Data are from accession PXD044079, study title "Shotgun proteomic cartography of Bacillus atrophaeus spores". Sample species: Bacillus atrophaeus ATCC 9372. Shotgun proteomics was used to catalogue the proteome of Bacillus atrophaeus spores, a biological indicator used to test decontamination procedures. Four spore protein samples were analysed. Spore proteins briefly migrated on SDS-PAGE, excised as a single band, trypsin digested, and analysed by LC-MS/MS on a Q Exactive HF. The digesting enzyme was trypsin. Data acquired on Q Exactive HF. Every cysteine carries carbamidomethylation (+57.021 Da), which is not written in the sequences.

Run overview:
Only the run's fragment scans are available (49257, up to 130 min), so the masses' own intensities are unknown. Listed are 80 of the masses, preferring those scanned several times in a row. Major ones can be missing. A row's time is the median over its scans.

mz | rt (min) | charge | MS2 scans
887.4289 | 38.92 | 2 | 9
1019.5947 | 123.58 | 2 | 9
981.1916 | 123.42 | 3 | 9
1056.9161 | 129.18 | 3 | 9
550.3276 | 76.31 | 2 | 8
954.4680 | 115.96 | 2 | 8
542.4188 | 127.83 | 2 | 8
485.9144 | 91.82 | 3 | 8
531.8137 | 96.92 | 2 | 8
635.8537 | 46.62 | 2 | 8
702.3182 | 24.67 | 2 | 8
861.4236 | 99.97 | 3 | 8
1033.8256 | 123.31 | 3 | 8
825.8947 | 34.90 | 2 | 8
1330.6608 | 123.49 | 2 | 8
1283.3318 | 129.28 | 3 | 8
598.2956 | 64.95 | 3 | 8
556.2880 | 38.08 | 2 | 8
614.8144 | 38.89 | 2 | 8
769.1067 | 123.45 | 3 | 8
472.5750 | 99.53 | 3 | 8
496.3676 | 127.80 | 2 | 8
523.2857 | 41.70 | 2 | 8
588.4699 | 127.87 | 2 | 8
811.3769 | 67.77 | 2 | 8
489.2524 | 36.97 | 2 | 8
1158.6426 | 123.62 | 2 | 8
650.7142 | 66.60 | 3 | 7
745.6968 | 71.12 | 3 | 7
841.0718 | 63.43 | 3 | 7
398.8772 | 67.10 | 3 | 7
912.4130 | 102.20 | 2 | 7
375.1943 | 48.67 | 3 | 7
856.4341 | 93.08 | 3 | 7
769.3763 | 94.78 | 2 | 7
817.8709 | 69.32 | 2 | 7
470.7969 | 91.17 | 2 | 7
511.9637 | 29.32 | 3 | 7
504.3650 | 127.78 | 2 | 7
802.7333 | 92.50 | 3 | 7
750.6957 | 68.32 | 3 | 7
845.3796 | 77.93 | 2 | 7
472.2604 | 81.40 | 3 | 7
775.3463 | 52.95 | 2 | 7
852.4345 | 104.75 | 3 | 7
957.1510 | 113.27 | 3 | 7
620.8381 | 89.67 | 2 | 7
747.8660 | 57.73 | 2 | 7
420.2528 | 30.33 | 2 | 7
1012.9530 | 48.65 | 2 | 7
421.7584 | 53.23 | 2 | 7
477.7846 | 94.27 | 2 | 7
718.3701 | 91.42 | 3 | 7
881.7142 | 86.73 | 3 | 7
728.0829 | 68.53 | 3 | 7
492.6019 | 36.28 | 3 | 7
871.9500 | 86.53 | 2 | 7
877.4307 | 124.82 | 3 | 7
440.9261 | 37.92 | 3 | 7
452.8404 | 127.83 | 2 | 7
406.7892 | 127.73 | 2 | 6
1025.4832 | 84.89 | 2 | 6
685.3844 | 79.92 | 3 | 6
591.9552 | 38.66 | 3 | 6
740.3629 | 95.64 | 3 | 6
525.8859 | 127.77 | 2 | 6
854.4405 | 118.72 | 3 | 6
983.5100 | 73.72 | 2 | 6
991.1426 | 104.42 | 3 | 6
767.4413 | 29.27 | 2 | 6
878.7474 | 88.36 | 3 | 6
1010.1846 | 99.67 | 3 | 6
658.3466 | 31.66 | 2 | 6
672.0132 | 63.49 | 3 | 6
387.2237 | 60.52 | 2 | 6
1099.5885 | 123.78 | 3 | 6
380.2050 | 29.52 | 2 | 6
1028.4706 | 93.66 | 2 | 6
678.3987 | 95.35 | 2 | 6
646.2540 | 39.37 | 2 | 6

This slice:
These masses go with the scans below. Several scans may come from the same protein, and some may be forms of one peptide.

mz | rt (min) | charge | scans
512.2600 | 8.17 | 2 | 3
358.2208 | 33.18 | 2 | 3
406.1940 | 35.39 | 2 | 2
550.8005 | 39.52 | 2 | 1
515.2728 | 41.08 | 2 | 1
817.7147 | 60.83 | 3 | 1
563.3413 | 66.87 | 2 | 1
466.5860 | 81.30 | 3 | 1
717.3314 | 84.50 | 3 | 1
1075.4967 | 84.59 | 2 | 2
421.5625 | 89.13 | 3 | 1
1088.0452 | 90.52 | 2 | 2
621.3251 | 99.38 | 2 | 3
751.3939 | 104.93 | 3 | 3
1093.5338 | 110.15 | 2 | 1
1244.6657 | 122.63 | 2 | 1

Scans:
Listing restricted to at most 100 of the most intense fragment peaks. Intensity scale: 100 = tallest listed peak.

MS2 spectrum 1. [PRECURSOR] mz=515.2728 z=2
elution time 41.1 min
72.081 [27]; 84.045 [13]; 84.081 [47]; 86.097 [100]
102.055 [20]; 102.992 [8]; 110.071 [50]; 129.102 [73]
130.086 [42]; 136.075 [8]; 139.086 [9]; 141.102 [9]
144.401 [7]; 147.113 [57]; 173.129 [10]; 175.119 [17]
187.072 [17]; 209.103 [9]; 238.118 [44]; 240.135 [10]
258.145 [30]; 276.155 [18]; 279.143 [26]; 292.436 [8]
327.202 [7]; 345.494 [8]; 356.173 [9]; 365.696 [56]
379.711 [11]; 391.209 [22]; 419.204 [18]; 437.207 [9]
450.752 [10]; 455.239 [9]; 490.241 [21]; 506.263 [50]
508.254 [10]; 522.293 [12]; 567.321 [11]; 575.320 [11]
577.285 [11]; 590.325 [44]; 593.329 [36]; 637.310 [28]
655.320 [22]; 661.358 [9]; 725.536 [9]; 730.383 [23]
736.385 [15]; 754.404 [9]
ID: EGIHAFVEK - very high, 99%
Source protein: Enoyl-CoA hydratase (BATR1942_02825, A0ABN3ZBH4)
Marked peaks:
147.113,y1
276.155,y2
522.293,y4
593.329,y5
730.383,y6
365.696,y6++
450.752,y8++
187.072,b2
437.207,b4
508.254,b5
655.320,b6
129.102,y1-H2O
130.086,y1-NH3
258.145,y2-H2O
575.320,y5-H2O
419.204,b4-H2O
490.241,b5-H2O
637.310,b6-H2O
736.385,b7-H2O
102.055,a1
506.263,p-H2O++
209.103,internal-HA
356.173,internal-HAF
455.239,internal-HAFV
72.081,Imm-V
84.045,Imm-E-H2O
84.081,Imm-K-NH3
86.097,Imm-L/I
110.071,Imm-H

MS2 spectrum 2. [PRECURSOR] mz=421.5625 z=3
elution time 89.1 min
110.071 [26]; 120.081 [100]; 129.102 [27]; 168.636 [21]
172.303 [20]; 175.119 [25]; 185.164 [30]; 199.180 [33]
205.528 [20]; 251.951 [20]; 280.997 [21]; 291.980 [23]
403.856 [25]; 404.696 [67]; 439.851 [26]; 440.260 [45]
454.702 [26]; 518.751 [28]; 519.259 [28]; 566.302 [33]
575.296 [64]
ID: not identified

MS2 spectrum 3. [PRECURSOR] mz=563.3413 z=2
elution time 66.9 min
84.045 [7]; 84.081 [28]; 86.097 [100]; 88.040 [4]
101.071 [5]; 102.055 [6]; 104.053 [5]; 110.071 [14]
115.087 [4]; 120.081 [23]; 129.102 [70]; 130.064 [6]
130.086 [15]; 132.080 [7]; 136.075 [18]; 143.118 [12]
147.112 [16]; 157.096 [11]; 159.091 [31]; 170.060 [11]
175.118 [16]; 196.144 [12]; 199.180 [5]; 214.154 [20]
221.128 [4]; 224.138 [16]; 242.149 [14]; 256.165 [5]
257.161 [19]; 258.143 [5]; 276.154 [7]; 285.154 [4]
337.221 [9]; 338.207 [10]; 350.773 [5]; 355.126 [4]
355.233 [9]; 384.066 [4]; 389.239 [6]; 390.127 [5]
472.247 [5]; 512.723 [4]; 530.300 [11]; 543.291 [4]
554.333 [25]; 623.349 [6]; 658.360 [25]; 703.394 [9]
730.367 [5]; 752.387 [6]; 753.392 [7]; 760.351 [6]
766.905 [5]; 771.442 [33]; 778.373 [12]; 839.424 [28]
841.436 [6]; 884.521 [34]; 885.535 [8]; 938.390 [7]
ID: QIILQNIQR - very high, 99%
Source protein: YicC family protein (BATR1942_05625, A0ABN3Z9C6)
Marked peaks:
175.118,y1
530.300,y4
658.360,y5
771.442,y6
884.521,y7
242.149,b2
355.233,b3
224.138,b2-H2O
337.221,b3-H2O
338.207,b3-NH3
101.071,a1
214.154,a2
554.333,p-H2O++
84.045,Imm-Q-NH3
86.097,Imm-L/I
Probable second peptide in the scan: GGGISETFTVR (2+), giving b4 285.154, y5 623.349, y6 752.387, y7 839.424

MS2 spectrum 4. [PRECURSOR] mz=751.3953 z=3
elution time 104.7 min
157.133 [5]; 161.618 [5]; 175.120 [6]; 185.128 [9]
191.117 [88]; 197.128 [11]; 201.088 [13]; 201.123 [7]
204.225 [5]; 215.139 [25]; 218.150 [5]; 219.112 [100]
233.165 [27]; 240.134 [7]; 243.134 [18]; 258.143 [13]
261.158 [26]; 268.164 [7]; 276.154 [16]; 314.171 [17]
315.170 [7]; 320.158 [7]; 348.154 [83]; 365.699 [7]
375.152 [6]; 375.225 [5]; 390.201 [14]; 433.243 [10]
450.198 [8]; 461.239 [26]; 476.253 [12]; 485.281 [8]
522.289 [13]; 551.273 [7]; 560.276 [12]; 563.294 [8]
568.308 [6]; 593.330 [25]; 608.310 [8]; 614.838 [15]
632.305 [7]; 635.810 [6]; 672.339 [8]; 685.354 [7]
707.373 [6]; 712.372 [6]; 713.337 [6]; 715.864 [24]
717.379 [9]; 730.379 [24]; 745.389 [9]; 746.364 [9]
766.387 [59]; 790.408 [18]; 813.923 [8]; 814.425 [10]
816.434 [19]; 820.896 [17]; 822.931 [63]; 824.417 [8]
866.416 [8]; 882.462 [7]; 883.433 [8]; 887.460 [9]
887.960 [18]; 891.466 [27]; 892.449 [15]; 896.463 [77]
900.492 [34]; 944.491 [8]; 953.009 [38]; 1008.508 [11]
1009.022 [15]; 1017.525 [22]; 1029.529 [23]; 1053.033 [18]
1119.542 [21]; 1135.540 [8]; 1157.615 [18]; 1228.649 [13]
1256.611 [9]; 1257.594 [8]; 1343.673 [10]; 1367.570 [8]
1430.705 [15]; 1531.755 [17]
Compared with scan 1, this peptide measures about 1222.63 Da heavier. The peaks in common include that scan's y2, y4, y5, y6 and y6++.
ID: FAELFLTSDAKEGIHAFVEK - very high, 99%
Source protein: Enoyl-CoA hydratase (BATR1942_02825, A0ABN3ZBH4)
Marked peaks:
276.154,y2
375.225,y3
522.289,y4
593.330,y5
730.379,y6
365.699,y6++
900.492,y8
1029.529,y9
1157.615,y10
1228.649,y11
614.838,y11++
1343.673,y12
672.339,y12++
1430.705,y13
715.864,y13++
1531.755,y14
766.387,y14++
822.931,y15++
896.463,y16++
953.009,y17++
1017.525,y18++
1053.033,y19++
219.112,b2
348.154,b3
461.239,b4
608.310,b5
258.143,y2-H2O
712.372,y6-H2O
813.923,y15-H2O++
814.425,y15-NH3++
887.460,y16-H2O++
887.960,y16-NH3++
944.491,y17-NH3++
1008.508,y18-H2O++
1009.022,y18-NH3++
891.466,b8-H2O
191.117,a2
320.158,a3
433.243,a4
745.389,p-H2O+++
197.128,internal-LT-H2O
201.088,internal-AE
215.139,internal-LT
233.165,internal-LF-CO
243.134,internal-EL
261.158,internal-LF
314.171,internal-AEL
375.152,internal-TSDA
390.201,internal-ELF

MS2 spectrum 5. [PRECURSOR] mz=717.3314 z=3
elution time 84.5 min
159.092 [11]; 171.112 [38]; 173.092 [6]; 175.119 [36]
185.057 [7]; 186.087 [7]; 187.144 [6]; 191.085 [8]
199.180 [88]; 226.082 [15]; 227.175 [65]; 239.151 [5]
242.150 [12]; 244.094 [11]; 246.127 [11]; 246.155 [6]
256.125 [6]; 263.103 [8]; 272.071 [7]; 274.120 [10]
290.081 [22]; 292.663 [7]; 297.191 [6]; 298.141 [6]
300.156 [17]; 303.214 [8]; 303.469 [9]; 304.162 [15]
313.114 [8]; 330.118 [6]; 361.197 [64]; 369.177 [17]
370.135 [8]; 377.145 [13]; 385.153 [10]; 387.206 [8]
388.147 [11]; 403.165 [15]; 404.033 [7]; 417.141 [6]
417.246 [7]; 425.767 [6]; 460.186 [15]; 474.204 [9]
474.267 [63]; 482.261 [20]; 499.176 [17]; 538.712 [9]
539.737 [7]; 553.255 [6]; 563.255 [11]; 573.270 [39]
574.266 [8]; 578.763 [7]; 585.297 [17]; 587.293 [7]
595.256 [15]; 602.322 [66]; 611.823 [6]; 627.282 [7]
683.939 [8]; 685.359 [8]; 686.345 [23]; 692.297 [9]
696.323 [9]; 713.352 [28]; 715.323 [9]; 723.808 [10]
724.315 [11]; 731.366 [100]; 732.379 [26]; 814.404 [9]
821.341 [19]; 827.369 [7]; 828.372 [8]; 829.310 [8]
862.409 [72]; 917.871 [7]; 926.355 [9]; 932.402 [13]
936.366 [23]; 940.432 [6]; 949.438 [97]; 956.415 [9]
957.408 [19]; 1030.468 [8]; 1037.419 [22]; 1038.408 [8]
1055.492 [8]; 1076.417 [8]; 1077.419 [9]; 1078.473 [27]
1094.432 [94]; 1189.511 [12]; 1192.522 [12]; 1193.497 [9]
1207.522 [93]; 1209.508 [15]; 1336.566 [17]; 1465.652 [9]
ID: AVECIIQGSNESMEQGLER - very high, 99%
Source protein: Enoyl-CoA hydratase (BATR1942_02825, A0ABN3ZBH4)
Marked peaks:
175.119,y1
304.162,y2
417.246,y3
474.267,y4
602.322,y5
731.366,y6
862.409,y7
949.438,y8
1078.473,y9
539.737,y9++
1192.522,y10
1336.566,y12
171.112,b2
300.156,b3
460.186,b4
573.270,b5
686.345,b6
814.404,b7
585.297,y5-NH3
292.663,y5-H2O++
713.352,y6-H2O
932.402,y8-NH3
723.808,y13-H2O++
724.315,y13-NH3++
1055.492,b10-NH3
186.087,internal-QG
226.082,internal-NE-H2O
242.150,internal-IQ
244.094,internal-NE
246.127,internal-CI-CO
272.071,internal-EC-H2O
274.120,internal-CI
290.081,internal-EC
385.153,internal-ECI-H2O
387.206,internal-CII
388.147,internal-GSNE
403.165,internal-ECI
Probable second peptide in the scan: IIIGTDEESDWR (2+), giving b2 227.175, y2 361.197, y4 563.255, y5 692.297, y6 821.341, y7 936.366, y8 1037.419, y9 1094.432, y10 1207.522

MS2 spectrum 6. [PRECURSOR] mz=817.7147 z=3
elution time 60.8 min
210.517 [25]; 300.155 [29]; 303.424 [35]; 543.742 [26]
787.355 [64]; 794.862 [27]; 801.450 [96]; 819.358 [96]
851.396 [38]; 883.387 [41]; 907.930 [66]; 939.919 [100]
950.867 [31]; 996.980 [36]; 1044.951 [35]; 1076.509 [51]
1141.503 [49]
ID: AVECIIQGSNESM[+15.9949]EQGLERER - low, 60%
Source protein: Enoyl-CoA hydratase (BATR1942_02825, A0ABN3ZBH4), if the peptide is right
Marked peaks:
819.358,y14++
883.387,y15++
939.919,y16++
1076.509,y18++
300.155,b3
787.355,y14-CH4SO++
907.930,y16-CH4SO++

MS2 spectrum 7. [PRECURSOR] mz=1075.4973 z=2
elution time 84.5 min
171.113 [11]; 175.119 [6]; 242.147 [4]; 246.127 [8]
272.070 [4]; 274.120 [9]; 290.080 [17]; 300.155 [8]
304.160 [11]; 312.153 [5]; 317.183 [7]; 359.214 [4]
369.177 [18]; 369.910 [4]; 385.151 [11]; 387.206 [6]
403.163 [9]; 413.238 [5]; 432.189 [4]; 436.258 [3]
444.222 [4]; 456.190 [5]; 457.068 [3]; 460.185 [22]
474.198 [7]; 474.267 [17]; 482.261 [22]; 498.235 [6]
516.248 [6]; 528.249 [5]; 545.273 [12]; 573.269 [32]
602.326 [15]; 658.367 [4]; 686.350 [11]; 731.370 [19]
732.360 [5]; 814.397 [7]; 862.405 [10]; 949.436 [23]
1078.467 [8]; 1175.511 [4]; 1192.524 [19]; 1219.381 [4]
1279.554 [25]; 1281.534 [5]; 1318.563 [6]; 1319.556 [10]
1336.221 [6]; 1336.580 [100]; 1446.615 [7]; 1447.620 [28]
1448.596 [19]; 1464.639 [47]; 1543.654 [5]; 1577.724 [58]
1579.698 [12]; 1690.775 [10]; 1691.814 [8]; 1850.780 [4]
Same neutral mass as scan 5, at another charge and at about the same time. Recurring here: that scan's y4, y5, y6, y7, y8, y9, y10 and y12.
ID: AVECIIQGSNESMEQGLER - very high, 99%
Source protein: Enoyl-CoA hydratase (BATR1942_02825, A0ABN3ZBH4)
Marked peaks:
175.119,y1
304.160,y2
474.267,y4
602.326,y5
731.370,y6
862.405,y7
949.436,y8
1078.467,y9
1192.524,y10
1279.554,y11
1336.580,y12
1464.639,y13
1577.724,y14
1690.775,y15
171.113,b2
300.155,b3
460.185,b4
573.269,b5
686.350,b6
814.397,b7
1175.511,y10-NH3
1318.563,y12-H2O
1319.556,y12-NH3
1446.615,y13-H2O
1447.620,y13-NH3
432.189,a4
545.273,a5
242.147,internal-IQ
246.127,internal-CI-CO
272.070,internal-EC-H2O
274.120,internal-CI
290.080,internal-EC
385.151,internal-ECI-H2O
387.206,internal-CII
403.163,internal-ECI
516.248,internal-ECII

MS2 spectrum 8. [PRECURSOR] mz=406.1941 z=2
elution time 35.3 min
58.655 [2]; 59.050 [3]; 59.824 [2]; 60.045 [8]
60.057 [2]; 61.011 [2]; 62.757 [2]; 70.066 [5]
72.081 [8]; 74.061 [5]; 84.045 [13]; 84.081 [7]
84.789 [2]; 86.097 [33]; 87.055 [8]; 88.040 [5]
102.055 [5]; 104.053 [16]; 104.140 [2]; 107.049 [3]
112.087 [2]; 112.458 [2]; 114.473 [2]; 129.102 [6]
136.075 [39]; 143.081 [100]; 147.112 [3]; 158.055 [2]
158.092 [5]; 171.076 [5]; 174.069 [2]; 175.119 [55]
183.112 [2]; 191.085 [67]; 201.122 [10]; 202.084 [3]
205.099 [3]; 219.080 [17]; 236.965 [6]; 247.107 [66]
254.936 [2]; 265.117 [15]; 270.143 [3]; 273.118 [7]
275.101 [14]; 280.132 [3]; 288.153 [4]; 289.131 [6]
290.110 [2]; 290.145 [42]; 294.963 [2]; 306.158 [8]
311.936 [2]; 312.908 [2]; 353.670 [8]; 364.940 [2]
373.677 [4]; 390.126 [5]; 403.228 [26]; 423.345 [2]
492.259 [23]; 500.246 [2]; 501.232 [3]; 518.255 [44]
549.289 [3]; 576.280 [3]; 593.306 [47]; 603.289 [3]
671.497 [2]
ID: SMTSVMR - very high, 98%
Source protein: Enoyl-CoA hydratase (BATR1942_02825, A0ABN3ZBH4)
Marked peaks:
175.119,y1
306.158,y2
492.259,y4
593.306,y5
219.080,b2
158.092,y1-NH3
289.131,y2-NH3
576.280,y5-NH3
288.153,y5-H2O++
353.670,y6-H2O++
60.045,a1
191.085,a2
72.081,Imm-V
74.061,Imm-T
104.053,Imm-M
112.087,Imm-R-NH3

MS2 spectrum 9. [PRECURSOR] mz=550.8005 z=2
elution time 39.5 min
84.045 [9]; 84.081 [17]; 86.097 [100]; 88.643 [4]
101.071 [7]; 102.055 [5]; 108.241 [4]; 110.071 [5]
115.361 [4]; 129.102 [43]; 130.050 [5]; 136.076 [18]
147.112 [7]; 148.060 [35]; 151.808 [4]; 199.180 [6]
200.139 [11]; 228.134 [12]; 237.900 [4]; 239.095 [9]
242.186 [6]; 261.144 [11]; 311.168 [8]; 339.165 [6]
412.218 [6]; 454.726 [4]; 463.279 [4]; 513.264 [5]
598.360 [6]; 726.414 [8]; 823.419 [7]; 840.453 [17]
ID: IKEQVQNIE - very high, 99%
Source protein: YicC family protein (BATR1942_05625, A0ABN3Z9C6)
Marked peaks:
148.060,y1
261.144,y2
242.186,b2
598.360,b5
726.414,b6
840.453,b7
130.050,y1-H2O
412.218,b7-NH3++
200.139,internal-QV-CO
228.134,internal-QV
84.045,Imm-E-H2O
84.081,Imm-K-NH3
86.097,Imm-L/I
101.071,Imm-Q
102.055,Imm-E

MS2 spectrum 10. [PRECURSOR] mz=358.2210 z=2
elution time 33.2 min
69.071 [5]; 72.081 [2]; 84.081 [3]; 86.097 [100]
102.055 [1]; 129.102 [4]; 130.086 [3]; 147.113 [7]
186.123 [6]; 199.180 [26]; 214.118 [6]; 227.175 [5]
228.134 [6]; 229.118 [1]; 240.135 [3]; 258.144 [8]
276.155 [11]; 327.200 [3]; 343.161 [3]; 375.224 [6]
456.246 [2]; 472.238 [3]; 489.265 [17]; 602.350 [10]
ID: LIEAAAK - low, 45%; or IIEAAAK - very low, 10%
The sequence fits with Ile and with Leu.
Source protein: Acetyltransferase (BATR1942_18395, A0ABN3ZKN2), if the peptide is right
Marked peaks (best match):
147.113,y1
489.265,y5
602.350,y6
227.175,b2
129.102,y1-H2O
130.086,y1-NH3
472.238,y5-NH3
199.180,a2
214.118,internal-AAA
343.161,internal-EAAA
84.081,Imm-K-NH3
86.097,Imm-L/I
102.055,Imm-E

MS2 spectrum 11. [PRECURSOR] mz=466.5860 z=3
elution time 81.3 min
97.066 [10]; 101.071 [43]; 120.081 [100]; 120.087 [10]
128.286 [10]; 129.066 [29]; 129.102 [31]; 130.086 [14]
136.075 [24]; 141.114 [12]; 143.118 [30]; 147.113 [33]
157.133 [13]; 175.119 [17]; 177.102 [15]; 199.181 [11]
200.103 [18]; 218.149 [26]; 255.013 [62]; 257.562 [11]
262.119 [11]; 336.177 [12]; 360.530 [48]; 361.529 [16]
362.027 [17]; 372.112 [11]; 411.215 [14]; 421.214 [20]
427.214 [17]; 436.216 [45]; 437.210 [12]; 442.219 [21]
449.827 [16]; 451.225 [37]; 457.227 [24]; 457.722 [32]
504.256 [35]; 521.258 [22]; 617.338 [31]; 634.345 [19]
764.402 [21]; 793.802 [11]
ID: RFAELFLTSDAK - very high, 99%
Source protein: Enoyl-CoA hydratase (BATR1942_02825, A0ABN3ZBH4)
Marked peaks:
147.113,y1
218.149,y2
521.258,y5
634.345,y6
504.256,b4
617.338,b5
764.402,b6
129.102,y1-H2O
130.086,y1-NH3
120.081,Imm-F

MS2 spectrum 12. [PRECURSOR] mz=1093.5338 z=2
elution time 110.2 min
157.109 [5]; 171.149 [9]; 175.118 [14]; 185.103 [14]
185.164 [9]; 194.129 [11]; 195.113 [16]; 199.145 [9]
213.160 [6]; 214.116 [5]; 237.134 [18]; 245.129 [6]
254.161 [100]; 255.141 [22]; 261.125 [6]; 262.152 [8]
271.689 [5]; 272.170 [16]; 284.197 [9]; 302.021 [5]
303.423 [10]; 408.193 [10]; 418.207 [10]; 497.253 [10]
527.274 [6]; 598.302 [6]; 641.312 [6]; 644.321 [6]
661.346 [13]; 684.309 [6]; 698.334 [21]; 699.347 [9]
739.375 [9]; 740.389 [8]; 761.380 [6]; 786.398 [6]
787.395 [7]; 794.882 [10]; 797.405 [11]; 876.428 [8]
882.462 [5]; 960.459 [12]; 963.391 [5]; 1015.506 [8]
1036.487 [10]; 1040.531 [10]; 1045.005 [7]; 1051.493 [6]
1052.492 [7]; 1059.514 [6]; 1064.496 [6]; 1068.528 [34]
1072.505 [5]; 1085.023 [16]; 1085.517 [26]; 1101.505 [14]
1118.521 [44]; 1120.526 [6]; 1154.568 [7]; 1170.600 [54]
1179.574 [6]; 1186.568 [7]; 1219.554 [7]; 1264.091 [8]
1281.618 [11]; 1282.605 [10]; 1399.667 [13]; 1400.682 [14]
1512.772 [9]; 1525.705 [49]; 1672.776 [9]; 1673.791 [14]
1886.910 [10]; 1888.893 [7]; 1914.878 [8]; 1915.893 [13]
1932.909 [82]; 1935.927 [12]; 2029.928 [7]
ID: no peptide assigned

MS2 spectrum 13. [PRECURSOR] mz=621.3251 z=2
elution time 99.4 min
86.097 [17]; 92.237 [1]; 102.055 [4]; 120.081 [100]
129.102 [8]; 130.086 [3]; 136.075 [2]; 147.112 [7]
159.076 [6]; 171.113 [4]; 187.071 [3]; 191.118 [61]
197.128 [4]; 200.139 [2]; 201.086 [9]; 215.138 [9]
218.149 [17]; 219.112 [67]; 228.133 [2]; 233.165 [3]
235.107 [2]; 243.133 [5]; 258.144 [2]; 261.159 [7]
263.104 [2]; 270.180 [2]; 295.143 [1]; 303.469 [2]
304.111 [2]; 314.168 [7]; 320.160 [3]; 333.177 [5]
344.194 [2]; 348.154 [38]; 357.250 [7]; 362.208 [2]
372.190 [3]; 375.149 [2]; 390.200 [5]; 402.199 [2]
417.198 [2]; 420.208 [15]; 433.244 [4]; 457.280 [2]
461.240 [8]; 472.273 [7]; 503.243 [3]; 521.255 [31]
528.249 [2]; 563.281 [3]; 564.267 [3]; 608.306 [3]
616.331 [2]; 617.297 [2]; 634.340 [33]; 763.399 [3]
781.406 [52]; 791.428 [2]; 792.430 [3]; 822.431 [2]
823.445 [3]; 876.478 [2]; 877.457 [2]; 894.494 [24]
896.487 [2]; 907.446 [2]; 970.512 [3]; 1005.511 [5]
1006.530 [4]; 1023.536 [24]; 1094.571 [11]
Against scan 11, the neutral mass is about 156.10 Da lighter. Shared peaks include scan 11's y1, y2, y5 and y6. Moved by the same mass: scan 11's b4 to 348.154 (b3 here), b5 to 461.240 (b4 here), b6 to 608.306 (b5 here).
ID: FAELFLTSDAK - very high, 99%
Source protein: Enoyl-CoA hydratase (BATR1942_02825, A0ABN3ZBH4)
Marked peaks:
147.112,y1
218.149,y2
333.177,y3
420.208,y4
521.255,y5
634.340,y6
781.406,y7
894.494,y8
1023.536,y9
1094.571,y10
219.112,b2
348.154,b3
461.240,b4
608.306,b5
822.431,b7
129.102,y1-H2O
130.086,y1-NH3
200.139,y2-H2O
402.199,y4-H2O
503.243,y5-H2O
616.331,y6-H2O
763.399,y7-H2O
876.478,y8-H2O
877.457,y8-NH3
191.118,a2
320.160,a3
433.244,a4
159.076,internal-DA-CO
187.071,internal-DA
197.128,internal-LT-H2O
201.086,internal-AE
215.138,internal-LT
233.165,internal-LF-CO
243.133,internal-EL
261.159,internal-LF
304.111,internal-TSD
314.168,internal-AEL
344.194,internal-FLT-H2O
362.208,internal-FLT
372.190,internal-ELF-H2O
375.149,internal-TSDA
390.200,internal-ELF
417.198,internal-LTSD
86.097,Imm-L/I
102.055,Imm-E
120.081,Imm-F

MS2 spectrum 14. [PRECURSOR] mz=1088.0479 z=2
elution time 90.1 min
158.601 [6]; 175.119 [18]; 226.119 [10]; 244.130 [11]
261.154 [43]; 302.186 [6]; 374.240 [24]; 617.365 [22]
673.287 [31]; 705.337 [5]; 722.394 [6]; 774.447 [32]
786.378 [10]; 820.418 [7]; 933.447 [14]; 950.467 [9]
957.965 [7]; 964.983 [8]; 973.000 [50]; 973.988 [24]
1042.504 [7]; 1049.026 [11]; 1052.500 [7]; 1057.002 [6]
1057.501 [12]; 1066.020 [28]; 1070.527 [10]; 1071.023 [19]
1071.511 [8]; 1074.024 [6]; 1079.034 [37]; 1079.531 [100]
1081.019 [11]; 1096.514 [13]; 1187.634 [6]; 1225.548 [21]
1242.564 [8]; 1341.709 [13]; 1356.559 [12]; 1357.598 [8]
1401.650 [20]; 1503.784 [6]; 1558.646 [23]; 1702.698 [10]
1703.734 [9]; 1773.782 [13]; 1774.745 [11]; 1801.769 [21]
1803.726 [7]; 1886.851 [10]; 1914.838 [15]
ID: not identified
Seems to contain ions of: TREGNDLFYEMSDSGVINK (2+), giving y2 261.154, y3 374.240, y6 617.365, b6 673.287, b7 786.378, b8 933.447, y9 950.467, b10 1225.548, y11 1242.564, b13 1558.646, b15 1702.698, b16 1801.769

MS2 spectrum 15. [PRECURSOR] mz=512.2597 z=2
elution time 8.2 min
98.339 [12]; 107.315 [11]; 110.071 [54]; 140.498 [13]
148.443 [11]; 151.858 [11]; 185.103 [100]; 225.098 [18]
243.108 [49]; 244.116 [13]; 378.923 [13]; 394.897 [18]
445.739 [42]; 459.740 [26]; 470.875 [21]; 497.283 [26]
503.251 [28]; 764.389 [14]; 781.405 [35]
ID: RKPDFHHS - high, 90%
Source protein: Enoyl-CoA hydratase (BATR1942_02825, A0ABN3ZBH4)
Marked peaks:
243.108,y2
497.283,b4
781.405,b6
459.740,b7++
225.098,y2-H2O
764.389,b6-NH3
503.251,p-H2O++
110.071,Imm-H

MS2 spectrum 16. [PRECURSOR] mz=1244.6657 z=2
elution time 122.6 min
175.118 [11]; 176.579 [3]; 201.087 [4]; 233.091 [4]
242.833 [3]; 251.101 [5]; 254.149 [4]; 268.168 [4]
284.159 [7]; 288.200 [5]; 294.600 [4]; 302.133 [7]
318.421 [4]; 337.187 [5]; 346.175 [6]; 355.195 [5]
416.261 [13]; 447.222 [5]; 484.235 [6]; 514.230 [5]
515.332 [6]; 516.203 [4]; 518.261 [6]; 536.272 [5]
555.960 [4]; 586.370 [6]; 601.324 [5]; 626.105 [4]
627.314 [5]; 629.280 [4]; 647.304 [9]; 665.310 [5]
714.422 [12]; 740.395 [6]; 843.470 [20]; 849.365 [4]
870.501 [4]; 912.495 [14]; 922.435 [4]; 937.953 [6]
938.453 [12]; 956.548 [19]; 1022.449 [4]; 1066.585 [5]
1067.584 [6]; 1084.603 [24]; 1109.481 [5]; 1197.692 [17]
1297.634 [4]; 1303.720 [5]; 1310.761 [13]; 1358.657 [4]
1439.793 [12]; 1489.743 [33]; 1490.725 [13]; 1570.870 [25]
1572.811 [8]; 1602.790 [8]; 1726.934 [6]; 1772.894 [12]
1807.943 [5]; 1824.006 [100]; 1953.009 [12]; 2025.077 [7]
ID: YSLTAEPGVMELLQLEQAVQIR - very high, 99%
Source protein: YicC family protein (BATR1942_05625, A0ABN3Z9C6)
Marked peaks:
175.118,y1
288.200,y2
416.261,y3
515.332,y4
586.370,y5
714.422,y6
843.470,y7
956.548,y8
1084.603,y9
1197.692,y10
1310.761,y11
1439.793,y12
1570.870,y13
1726.934,y15
1824.006,y16
912.495,y16++
1953.009,y17
251.101,b2
536.272,b5
665.310,b6
1066.585,y9-H2O
1067.584,y9-NH3
233.091,b2-H2O
346.175,b3-H2O
447.222,b4-H2O
518.261,b5-H2O
647.304,b6-H2O
201.087,internal-AE
254.149,internal-PGV
302.133,internal-TAE
514.230,internal-PGVME
627.314,internal-PGVMEL

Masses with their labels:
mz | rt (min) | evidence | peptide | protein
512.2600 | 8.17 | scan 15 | RKPDFHHS | Enoyl-CoA hydratase (A0ABN3ZBH4)
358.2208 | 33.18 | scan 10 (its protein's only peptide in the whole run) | LIEAAAK (only a guess) | Acetyltransferase (A0ABN3ZKN2), if the peptide is right (rests on one peptide)
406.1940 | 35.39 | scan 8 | SMTSVMR | Enoyl-CoA hydratase (A0ABN3ZBH4)
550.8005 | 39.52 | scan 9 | IKEQVQNIE | YicC family protein (A0ABN3Z9C6)
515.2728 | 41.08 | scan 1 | EGIHAFVEK | Enoyl-CoA hydratase (A0ABN3ZBH4)
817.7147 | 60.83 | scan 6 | AVECIIQGSNESM[+15.9949]EQGLERER (uncertain) | Enoyl-CoA hydratase (A0ABN3ZBH4), if the peptide is right
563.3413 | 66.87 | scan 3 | QIILQNIQR | YicC family protein (A0ABN3Z9C6)
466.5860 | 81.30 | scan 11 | RFAELFLTSDAK | Enoyl-CoA hydratase (A0ABN3ZBH4)
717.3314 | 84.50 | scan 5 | AVECIIQGSNESMEQGLER | Enoyl-CoA hydratase (A0ABN3ZBH4)
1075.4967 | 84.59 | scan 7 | AVECIIQGSNESMEQGLER | Enoyl-CoA hydratase (A0ABN3ZBH4)
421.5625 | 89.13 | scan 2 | not assigned | -
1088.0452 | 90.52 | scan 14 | not assigned | -
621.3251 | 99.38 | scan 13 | FAELFLTSDAK | Enoyl-CoA hydratase (A0ABN3ZBH4)
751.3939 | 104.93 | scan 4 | FAELFLTSDAKEGIHAFVEK | Enoyl-CoA hydratase (A0ABN3ZBH4)
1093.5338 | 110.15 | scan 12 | not assigned | -
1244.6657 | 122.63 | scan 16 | YSLTAEPGVMELLQLEQAVQIR | YicC family protein (A0ABN3Z9C6)

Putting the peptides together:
- Scans 1, 4, 5, 7, 8, 11, 13 and 15: 7 peptides of Enoyl-CoA hydratase (BATR1942_02825, A0ABN3ZBH4). These scans cover residues 204-229 and 233-261 of its 261 residues. Scan 6 may belong here too.
- Scans 3, 9 and 16: 3 peptides of YicC family protein (BATR1942_05625, A0ABN3Z9C6). These scans cover residues 51-59, 99-120 and 283-291 of its 291 residues.